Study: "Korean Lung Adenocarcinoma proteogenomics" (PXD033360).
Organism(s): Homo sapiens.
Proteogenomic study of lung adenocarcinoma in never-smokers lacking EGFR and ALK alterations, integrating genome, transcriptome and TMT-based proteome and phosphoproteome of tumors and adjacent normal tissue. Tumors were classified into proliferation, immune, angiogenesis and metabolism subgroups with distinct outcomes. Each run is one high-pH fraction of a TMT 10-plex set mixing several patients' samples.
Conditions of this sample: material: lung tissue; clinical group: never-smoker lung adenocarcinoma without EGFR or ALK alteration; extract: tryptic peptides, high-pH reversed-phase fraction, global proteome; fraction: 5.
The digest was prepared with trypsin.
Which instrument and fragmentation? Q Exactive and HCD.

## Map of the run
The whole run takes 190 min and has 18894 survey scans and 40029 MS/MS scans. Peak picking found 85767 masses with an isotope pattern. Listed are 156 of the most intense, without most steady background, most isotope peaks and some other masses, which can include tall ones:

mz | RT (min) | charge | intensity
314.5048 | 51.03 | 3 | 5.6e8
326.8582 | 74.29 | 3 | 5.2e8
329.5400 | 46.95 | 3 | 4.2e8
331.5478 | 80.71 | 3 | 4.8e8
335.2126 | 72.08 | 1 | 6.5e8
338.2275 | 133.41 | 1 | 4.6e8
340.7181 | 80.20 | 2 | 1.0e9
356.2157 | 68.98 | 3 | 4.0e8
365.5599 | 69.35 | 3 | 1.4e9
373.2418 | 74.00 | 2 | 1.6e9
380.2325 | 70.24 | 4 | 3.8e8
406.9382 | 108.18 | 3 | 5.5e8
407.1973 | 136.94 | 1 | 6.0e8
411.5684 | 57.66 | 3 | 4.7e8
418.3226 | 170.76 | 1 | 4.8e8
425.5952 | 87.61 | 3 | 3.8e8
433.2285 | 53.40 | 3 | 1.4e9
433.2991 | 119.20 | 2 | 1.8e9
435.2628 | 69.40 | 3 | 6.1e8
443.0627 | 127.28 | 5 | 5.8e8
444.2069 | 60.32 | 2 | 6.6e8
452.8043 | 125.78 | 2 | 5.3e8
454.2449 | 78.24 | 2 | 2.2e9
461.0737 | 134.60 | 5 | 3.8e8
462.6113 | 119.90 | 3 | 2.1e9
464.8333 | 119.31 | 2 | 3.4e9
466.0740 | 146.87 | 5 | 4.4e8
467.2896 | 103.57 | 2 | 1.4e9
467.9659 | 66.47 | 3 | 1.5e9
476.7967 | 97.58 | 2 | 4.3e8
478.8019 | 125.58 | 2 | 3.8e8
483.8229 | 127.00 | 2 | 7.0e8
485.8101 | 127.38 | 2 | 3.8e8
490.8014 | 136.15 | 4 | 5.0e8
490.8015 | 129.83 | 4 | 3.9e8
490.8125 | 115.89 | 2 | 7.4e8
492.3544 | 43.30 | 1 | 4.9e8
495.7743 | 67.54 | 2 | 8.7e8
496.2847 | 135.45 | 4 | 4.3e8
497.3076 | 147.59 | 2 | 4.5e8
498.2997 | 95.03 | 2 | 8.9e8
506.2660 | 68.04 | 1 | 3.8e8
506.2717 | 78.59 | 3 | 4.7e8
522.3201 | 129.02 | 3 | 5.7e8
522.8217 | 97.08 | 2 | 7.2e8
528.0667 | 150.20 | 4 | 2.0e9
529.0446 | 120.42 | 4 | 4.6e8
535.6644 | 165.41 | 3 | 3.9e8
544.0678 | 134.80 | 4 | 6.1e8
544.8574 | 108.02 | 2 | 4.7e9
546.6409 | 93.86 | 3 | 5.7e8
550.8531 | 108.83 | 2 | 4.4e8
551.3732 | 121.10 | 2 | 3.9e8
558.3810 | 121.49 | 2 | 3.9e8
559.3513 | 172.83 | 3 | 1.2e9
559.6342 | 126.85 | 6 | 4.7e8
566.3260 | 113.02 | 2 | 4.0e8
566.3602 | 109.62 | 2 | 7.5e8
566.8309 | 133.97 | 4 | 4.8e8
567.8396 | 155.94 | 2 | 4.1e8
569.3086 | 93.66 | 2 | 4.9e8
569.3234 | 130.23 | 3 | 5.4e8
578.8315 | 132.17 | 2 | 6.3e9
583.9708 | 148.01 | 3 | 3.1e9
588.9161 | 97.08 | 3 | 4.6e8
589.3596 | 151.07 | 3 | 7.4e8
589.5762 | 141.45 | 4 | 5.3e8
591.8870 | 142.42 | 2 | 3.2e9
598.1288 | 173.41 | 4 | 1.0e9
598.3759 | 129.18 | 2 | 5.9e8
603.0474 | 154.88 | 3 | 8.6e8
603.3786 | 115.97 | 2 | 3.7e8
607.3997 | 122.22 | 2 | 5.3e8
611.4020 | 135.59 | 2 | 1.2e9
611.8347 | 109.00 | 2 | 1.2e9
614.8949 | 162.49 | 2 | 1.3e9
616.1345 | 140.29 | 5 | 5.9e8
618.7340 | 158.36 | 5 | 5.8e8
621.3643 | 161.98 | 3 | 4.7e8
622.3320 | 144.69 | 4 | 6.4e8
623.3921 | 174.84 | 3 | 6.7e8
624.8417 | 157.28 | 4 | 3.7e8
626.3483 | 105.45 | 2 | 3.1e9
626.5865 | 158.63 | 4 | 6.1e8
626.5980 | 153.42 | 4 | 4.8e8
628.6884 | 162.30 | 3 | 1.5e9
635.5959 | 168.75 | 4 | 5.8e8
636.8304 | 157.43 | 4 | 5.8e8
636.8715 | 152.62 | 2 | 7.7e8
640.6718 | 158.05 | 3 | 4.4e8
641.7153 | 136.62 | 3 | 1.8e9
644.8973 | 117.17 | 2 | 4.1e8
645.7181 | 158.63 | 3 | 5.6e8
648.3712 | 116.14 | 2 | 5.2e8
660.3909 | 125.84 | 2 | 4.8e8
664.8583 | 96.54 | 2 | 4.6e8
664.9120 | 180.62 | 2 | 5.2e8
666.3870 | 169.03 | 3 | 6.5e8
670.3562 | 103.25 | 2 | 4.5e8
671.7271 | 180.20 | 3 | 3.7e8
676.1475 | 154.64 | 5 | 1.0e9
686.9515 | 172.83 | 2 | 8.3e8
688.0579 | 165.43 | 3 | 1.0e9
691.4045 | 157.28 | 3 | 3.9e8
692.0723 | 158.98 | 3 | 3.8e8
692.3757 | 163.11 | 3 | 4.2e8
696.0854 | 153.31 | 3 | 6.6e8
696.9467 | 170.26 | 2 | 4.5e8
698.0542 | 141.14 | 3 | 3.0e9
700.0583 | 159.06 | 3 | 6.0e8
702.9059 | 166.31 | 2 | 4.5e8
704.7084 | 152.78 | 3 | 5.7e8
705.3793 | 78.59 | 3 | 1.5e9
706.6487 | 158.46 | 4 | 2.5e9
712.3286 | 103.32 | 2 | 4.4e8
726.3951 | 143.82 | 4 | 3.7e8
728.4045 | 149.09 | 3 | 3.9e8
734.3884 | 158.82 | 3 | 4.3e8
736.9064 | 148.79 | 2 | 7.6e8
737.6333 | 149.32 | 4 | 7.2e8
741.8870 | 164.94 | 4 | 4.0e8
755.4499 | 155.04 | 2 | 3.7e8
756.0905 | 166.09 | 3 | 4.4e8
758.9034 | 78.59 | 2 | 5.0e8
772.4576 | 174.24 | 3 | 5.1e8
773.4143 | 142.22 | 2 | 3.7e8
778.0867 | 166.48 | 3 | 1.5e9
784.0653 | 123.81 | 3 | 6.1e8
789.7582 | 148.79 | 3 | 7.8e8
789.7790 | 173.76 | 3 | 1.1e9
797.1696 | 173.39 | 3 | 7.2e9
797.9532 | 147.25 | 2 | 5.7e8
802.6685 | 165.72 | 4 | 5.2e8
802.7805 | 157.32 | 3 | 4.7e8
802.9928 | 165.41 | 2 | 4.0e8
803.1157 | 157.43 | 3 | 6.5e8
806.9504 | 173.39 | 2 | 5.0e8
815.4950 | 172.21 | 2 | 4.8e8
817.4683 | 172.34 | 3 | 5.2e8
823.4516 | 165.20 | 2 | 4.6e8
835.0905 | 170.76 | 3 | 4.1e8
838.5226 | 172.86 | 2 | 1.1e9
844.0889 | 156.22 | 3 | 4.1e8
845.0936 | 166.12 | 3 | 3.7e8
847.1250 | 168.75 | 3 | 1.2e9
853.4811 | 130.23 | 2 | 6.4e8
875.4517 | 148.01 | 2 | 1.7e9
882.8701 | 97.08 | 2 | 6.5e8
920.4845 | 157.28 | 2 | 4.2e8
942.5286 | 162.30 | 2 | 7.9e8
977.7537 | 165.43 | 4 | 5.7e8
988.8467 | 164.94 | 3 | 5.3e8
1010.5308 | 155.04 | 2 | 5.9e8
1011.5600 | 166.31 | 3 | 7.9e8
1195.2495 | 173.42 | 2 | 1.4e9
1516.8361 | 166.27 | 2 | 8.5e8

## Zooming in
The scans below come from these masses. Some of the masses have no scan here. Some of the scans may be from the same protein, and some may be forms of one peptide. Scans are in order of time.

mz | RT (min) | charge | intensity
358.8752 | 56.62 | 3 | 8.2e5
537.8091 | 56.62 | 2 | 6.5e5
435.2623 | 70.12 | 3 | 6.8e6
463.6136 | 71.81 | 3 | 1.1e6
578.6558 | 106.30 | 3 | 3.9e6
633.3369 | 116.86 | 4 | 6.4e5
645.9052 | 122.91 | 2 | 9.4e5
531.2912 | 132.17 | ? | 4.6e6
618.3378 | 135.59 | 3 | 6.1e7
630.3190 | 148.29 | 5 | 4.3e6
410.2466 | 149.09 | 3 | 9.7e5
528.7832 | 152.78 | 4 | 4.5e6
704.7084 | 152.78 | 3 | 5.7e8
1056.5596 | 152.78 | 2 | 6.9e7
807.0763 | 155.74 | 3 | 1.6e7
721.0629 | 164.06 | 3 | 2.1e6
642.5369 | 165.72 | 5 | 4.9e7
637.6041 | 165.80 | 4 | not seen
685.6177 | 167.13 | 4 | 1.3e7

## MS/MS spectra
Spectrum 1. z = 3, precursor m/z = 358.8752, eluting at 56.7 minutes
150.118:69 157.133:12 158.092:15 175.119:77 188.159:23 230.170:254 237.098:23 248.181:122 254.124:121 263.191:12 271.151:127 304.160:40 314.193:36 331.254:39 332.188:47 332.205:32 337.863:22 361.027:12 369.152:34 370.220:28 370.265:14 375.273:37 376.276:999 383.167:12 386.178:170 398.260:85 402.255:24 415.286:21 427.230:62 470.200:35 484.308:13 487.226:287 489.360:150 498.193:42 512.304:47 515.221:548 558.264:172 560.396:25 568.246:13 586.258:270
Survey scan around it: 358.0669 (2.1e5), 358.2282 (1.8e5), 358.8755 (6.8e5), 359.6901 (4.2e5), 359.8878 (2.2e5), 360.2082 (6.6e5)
Assigned peaks: 376.276 y1, 489.360 y2, 560.396 y3, 271.151 b2, 386.178 b3, 515.221 b4, 586.258 b5, 254.124 b2-NH3, 369.152 b3-NH3, 498.193 b4-NH3, 568.246 b5-H2O, 487.226 a4, 558.264 a5, 230.170 whole tag
Interpretation: NRDEAIK(+229.16) (secure)

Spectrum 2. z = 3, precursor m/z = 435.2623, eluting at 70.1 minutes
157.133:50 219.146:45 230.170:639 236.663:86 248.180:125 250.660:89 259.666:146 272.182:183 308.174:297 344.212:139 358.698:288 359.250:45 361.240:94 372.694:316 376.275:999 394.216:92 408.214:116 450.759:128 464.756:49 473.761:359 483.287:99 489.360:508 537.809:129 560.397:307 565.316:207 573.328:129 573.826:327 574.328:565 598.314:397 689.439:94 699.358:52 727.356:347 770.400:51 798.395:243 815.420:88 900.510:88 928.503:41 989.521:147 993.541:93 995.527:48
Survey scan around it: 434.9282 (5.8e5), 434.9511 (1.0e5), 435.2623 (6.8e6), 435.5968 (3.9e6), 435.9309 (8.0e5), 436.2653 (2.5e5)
Compared with scan 1, this peptide measures about 229.16 Da heavier. The peaks in common include scan 1's y1, y2 and y3. Moved by the same mass: scan 1's b5 to 815.420.
Assigned peaks: 376.275 y1, 489.360 y2, 560.397 y3, 689.439 y4, 344.212 b1, 250.660 b2^2+, 308.174 b3^2+, 372.694 b4^2+, 815.420 b5, 408.214 b5^2+, 928.503 b6, 464.756 b6^2+, 359.250 y1-NH3, 483.287 b2-NH3, 598.314 b3-NH3, 727.356 b4-NH3, 798.395 b5-NH3, 900.510 a6, 230.170 whole tag
Interpretation: (+229.16)-NRDEAIK(+229.16) (secure)

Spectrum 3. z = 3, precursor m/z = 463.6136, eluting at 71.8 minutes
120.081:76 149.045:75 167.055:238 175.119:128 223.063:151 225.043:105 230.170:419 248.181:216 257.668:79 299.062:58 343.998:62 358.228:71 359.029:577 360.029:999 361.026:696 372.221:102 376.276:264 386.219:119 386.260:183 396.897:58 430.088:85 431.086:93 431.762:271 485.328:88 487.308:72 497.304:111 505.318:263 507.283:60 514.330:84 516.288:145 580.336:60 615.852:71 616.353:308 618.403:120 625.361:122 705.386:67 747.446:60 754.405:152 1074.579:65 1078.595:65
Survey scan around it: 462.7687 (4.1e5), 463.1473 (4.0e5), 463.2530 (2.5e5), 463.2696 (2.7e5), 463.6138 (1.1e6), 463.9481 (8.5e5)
Assigned peaks: 376.276 y1, 505.318 y2, 618.403 y3, 747.446 y4, 358.228 b1, 514.330 b2, 257.668 b2^2+, 386.219 b4^2+, 507.283 b6^2+, 487.308 y2-H2O, 497.304 b2-NH3, 625.361 b3-NH3, 754.405 b4-NH3, 230.170 whole tag
Interpretation: (+229.16)-QRQELEK(+229.16) (secure)

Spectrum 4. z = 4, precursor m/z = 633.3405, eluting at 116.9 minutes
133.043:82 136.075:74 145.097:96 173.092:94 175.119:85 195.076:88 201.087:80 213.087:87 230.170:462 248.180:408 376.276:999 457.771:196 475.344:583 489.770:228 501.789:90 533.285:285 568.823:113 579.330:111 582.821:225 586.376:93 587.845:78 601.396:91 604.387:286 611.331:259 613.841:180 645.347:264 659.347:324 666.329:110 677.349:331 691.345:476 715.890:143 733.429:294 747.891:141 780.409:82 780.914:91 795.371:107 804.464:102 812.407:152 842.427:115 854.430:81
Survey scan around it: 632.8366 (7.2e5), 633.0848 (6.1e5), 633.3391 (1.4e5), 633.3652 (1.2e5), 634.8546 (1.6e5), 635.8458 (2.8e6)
Assigned peaks: 376.276 y1, 475.344 y2, 604.387 y3, 733.429 y4, 804.464 y5, 489.770 b4^2+, 533.285 b5^2+, 582.821 b6^2+, 611.331 b7^2+, 691.345 b8^2+, 747.891 b9^2+, 812.407 b10^2+, 586.376 y3-H2O, 145.097 TA-CO internal, 173.092 TA internal, 201.087 AE internal, 133.043 immonium C(cam), 230.170 whole tag
Interpretation: (+229.16)-K(+229.16)M(+15.99)EDSVGC(+57.02)LETAEEVK(+229.16) isolated at M+2 (probable)

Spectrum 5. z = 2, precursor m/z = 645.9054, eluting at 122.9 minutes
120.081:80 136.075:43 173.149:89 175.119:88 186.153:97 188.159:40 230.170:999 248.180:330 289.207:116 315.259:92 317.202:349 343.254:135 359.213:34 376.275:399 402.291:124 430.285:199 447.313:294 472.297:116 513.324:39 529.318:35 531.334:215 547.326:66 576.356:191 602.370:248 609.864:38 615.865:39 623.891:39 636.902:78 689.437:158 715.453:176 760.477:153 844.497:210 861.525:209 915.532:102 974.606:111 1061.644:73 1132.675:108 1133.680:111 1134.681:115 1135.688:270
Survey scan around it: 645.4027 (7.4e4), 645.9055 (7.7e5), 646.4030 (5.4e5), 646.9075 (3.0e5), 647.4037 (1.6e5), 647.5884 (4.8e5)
Assigned peaks: 376.275 y1, 447.313 y2, 576.356 y3, 689.437 y4, 760.477 y5, 861.525 y6, 974.606 y7, 317.202 b1, 430.285 b2, 531.334 b3, 602.370 b4, 715.453 b5, 844.497 b6, 915.532 b7, 513.324 b3-H2O, 289.207 a1, 402.291 a2, 636.902 precursor-H2O^2+, 230.170 whole tag
Interpretation: (+229.16)-SITALEAK(+229.16) (secure)

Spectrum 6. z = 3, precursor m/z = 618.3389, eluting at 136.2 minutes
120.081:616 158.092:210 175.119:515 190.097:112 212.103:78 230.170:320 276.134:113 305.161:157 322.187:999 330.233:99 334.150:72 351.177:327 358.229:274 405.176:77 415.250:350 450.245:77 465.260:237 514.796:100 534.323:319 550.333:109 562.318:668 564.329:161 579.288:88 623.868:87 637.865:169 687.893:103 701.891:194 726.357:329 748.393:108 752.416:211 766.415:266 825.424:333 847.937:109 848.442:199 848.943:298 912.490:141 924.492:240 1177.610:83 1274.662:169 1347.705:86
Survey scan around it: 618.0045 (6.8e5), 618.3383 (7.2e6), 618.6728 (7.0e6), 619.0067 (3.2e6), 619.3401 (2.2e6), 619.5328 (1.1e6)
Assigned peaks: 175.119 y1, 322.187 y2, 579.288 y4, 726.357 y5, 825.424 y6, 924.492 y7, 748.393 y12^2+, 358.229 b1, 415.250 b2, 562.318 b3, 465.260 b6^2+, 514.796 b7^2+, 564.329 b8^2+, 637.865 b9^2+, 701.891 b10^2+, 766.415 b11^2+, 158.092 y1-NH3, 305.161 y2-NH3, 1177.610 y9-NH3, 1274.662 y10-NH3, 912.490 b6-NH3, 330.233 a1, 534.323 a3, 212.103 PN internal, 276.134 FQ internal, 405.176 FQE internal, 120.081 immonium F, 230.170 whole tag
Interpretation: (+229.16)-QGFPNRVVFQEFR (secure)

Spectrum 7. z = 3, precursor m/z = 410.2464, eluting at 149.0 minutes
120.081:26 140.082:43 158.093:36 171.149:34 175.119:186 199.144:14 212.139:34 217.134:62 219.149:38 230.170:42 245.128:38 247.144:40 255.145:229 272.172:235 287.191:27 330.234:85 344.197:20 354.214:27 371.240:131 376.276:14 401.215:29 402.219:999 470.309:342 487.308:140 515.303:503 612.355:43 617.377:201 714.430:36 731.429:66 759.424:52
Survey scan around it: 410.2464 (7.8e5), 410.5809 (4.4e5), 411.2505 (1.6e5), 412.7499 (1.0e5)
Assigned peaks: 175.119 y1, 272.172 y2, 371.240 y3, 470.309 y4, 617.377 y5, 714.430 y6, 287.191 b1, 402.219 b2, 515.303 b3, 612.355 b4, 759.424 b5, 158.093 y1-NH3, 255.145 y2-NH3, 354.214 y3-NH3, 487.308 a3, 731.429 a5, 171.149 VV-CO internal, 199.144 VV internal, 217.134 PF-CO internal, 219.149 FV-CO internal, 245.128 PF internal, 247.144 FV internal, 344.197 PFV internal, 120.081 immonium F, 230.170 whole tag
Interpretation: (+229.16)-GDLPFVVPR (secure)

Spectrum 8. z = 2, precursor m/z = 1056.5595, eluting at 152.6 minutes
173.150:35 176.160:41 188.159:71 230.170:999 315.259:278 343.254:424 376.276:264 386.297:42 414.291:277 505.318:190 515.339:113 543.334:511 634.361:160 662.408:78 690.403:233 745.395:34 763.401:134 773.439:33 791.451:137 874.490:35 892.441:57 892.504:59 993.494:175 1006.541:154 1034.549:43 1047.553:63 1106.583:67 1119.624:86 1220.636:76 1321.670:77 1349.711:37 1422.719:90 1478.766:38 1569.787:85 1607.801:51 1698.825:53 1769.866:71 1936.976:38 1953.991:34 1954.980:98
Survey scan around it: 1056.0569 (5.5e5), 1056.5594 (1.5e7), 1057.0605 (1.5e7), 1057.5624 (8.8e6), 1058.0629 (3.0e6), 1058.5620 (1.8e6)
Assigned peaks: 376.276 y1, 505.318 y2, 634.361 y3, 763.401 y4, 892.441 y5, 993.494 y6, 1106.583 y7, 1321.670 y9, 1422.719 y10, 1569.787 y11, 1698.825 y12, 1769.866 y13, 343.254 b1, 414.291 b2, 543.334 b3, 690.403 b4, 791.451 b5, 892.504 b6, 1006.541 b7, 1119.624 b8, 1349.711 b10, 1478.766 b11, 1607.801 b12, 745.395 y4-H2O, 773.439 b5-H2O, 874.490 b6-H2O, 315.259 a1, 386.297 a2, 515.339 a3, 662.408 a4, 1047.553 precursor-H2O^2+, 230.170 whole tag
Interpretation: (+229.16)-IAEFTTNLTEEEEK(+229.16) (secure)

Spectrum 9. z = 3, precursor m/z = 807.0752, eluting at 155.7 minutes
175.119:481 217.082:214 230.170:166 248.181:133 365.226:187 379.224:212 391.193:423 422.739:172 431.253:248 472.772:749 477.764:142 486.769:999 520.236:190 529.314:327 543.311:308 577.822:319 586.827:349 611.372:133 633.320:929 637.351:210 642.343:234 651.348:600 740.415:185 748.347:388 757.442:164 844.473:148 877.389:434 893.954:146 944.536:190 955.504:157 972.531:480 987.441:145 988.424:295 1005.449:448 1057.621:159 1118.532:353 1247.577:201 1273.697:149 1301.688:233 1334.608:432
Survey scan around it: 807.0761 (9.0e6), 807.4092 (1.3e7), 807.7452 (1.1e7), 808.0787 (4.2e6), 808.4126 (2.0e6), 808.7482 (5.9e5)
Assigned peaks: 175.119 y1, 391.193 y3, 520.236 y4, 633.320 y5, 748.347 y6, 877.389 y7, 1005.449 y8, 1118.532 y9, 1247.577 y10, 1334.608 y11, 757.442 b4, 379.224 b4^2+, 844.473 b5, 422.739 b5^2+, 972.531 b6, 486.769 b6^2+, 543.311 b7^2+, 586.827 b8^2+, 1301.688 b9, 651.348 b9^2+, 893.954 b13^2+, 987.441 y8-H2O, 988.424 y8-NH3, 611.372 b3-NH3, 740.415 b4-NH3, 955.504 b6-NH3, 477.764 b6-H2O^2+, 577.822 b8-H2O^2+, 642.343 b9-H2O^2+, 944.536 a6, 1273.697 a9, 217.082 ES internal, 230.170 whole tag
Interpretation: (+229.16)-RELESQISELQEDLESER (secure)

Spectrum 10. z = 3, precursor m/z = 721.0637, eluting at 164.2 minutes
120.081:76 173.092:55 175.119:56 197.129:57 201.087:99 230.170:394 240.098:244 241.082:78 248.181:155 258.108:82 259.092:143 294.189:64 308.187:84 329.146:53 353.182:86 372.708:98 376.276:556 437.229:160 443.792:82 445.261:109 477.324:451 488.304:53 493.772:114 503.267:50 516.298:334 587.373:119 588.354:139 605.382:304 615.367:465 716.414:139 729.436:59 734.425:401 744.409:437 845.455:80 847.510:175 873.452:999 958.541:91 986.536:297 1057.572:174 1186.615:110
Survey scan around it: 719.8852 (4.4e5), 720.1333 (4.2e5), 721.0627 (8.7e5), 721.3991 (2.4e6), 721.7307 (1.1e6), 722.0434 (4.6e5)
Assigned peaks: 376.276 y1, 477.324 y2, 605.382 y3, 734.425 y4, 847.510 y5, 445.261 b2, 516.298 b3, 615.367 b4, 744.409 b5, 873.452 b6, 986.536 b7, 1057.572 b8, 1186.615 b9, 587.373 y3-H2O, 588.354 y3-NH3, 294.189 y3-H2O^2+, 716.414 y4-H2O, 958.541 y6-NH3, 488.304 a3, 845.455 a6, 173.092 AE-CO internal, 201.087 AE internal, 240.098 EQ-H2O internal, 241.082 EE-H2O internal, 258.108 EQ internal, 259.092 EE internal, 329.146 AEQ internal, 230.170 whole tag
Interpretation: (+229.16)-SQAVEELAEQLEQTK(+229.16) (secure)

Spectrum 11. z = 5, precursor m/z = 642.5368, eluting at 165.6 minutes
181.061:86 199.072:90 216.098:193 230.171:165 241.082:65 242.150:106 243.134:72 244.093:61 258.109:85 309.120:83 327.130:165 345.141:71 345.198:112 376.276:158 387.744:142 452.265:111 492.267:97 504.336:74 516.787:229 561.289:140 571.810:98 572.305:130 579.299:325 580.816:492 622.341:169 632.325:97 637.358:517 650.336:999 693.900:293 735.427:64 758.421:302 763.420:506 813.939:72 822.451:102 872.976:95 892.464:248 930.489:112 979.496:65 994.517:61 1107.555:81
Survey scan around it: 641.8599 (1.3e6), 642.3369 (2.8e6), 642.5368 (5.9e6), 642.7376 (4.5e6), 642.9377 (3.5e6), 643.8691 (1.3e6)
Assigned peaks: 376.276 y1, 504.336 y2, 387.744 y4^2+, 452.265 y5^2+, 516.787 y6^2+, 580.816 y7^2+, 637.358 y8^2+, 693.900 y9^2+, 758.421 y10^2+, 822.451 y11^2+, 872.976 y12^2+, 930.489 y13^2+, 994.517 y14^2+, 345.198 b1, 492.267 b2, 579.299 b3, 650.336 b4, 763.420 b5, 892.464 b6, 979.496 b7, 1107.555 b8, 571.810 y7-H2O^2+, 572.305 y7-NH3^2+, 813.939 y11-NH3^2+, 561.289 b3-H2O, 632.325 b4-H2O, 622.341 a4, 735.427 a5, 216.098 SQ internal, 242.150 QL internal, 243.134 LE internal, 244.093 QD internal, 258.109 QE internal, 327.130 ESQ-H2O internal, 345.141 ESQ internal, 230.171 whole tag
Interpretation: (+229.16)-DFSALESQLQDTQELLQEENRQK(+229.16) isolated at M+1 (secure)

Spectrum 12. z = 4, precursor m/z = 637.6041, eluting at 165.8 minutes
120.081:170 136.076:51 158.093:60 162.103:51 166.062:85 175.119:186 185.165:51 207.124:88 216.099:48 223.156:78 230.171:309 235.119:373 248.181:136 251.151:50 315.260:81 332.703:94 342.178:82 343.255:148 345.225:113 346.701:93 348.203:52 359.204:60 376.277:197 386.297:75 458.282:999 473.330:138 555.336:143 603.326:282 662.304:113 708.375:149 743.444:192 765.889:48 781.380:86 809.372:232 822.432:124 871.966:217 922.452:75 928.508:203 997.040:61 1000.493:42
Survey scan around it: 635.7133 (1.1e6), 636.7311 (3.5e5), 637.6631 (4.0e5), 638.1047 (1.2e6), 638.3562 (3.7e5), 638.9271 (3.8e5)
Assigned peaks: 175.119 y1, 345.225 y3, 743.444 y7, 708.375 y12^2+, 765.889 y13^2+, 822.432 y14^2+, 871.966 y15^2+, 928.508 y16^2+, 997.040 y17^2+, 343.255 b1, 458.282 b2, 555.336 b3, 346.701 b4^2+, 158.093 y1-NH3, 1000.493 y9-H2O, 315.260 a1, 207.124 PH-CO internal, 223.156 HL-CO internal, 235.119 PH internal, 251.151 HL internal, 348.203 PHL internal, 230.171 whole tag
Interpretation: (+229.16)-LDPHLVLDQLRC(+57.02)N(+0.98)GVLEGIR (probable) / (+229.16)-LDPHLVLDQ(+0.98)LRC(+57.02)NGVLEGIR (outside chance)

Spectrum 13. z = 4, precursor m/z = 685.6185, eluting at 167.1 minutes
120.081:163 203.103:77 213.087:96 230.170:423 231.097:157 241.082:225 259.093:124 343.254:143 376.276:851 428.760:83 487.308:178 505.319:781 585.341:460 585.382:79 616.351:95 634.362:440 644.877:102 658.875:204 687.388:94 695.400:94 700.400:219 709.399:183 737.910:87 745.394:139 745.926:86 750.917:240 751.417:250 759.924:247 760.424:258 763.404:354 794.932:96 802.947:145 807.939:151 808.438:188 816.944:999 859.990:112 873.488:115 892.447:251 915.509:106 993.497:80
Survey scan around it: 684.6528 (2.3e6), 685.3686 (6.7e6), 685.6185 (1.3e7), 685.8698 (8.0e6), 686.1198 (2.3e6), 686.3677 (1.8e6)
Assigned peaks: 376.276 y1, 505.319 y2, 634.362 y3, 763.404 y4, 892.447 y5, 993.497 y6, 343.254 b1, 585.382 b3, 428.760 b5^2+, 585.341 b8^2+, 658.875 b9^2+, 709.399 b10^2+, 759.924 b11^2+, 816.944 b12^2+, 873.488 b13^2+, 487.308 y2-H2O, 616.351 y3-H2O, 745.394 y4-H2O, 750.917 b11-H2O^2+, 807.939 b12-H2O^2+, 808.438 b12-NH3^2+, 203.103 TT internal, 213.087 TE-H2O internal, 231.097 TE internal, 241.082 EE-H2O internal, 259.093 EE internal, 120.081 immonium F, 230.170 whole tag, 751.417 b11-H2O^2+ isotope, 760.424 b11^2+ isotope
Interpretation: (+229.16)-LLEDRIAEFTTNLTEEEEK(+229.16) isolated at M+1 (secure)

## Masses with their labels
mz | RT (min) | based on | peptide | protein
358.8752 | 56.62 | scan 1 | NRDEAIK(+229.16) | MYH9
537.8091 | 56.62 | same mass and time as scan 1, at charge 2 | NRDEAIK(+229.16) | MYH9
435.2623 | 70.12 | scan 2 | (+229.16)-NRDEAIK(+229.16) | MYH9
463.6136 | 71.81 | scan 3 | (+229.16)-QRQELEK(+229.16) | MYH9
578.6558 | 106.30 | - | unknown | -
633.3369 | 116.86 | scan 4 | (+229.16)-K(+229.16)M(+15.99)EDSVGC(+57.02)LETAEEVK(+229.16) isolated at M+2 | MYH9
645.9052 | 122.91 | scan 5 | (+229.16)-SITALEAK(+229.16) | MYH9
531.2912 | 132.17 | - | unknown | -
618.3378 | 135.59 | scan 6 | (+229.16)-QGFPNRVVFQEFR | MYH9
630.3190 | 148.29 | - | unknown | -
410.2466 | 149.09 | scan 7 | (+229.16)-GDLPFVVPR | MYH9
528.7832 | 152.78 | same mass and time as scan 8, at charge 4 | (+229.16)-IAEFTTNLTEEEEK(+229.16) | MYH9
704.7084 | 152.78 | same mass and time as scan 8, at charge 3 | (+229.16)-IAEFTTNLTEEEEK(+229.16) | MYH9
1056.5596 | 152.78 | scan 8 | (+229.16)-IAEFTTNLTEEEEK(+229.16) | MYH9
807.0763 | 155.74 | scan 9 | (+229.16)-RELESQISELQEDLESER | MYH9
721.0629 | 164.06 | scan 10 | (+229.16)-SQAVEELAEQLEQTK(+229.16) | MYH9
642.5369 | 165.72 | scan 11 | (+229.16)-DFSALESQLQDTQELLQEENRQK(+229.16) isolated at M+1 | MYH9
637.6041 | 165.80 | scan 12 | (+229.16)-LDPHLVLDQLRC(+57.02)N(+0.98)GVLEGIR (site uncertain) | MYH9 (or a close relative)
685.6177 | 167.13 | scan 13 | (+229.16)-LLEDRIAEFTTNLTEEEEK(+229.16) isolated at M+1 | MYH9

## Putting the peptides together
- Scans 1, 2, 3, 4, 5, 6, 7, 8, 9, 10, 11, 12 and 13: 12 peptides of Myosin-9 (MYH9, P35579). These scans cover residues 683-702, 706-718, 996-1014, 1042-1048, 1107-1124, 1195-1209, 1302-1324, 1372-1387, 1632-1638, 1808-1815 and 1924-1932 of its 1960 residues. 1 of the peptides could also come from a close relative.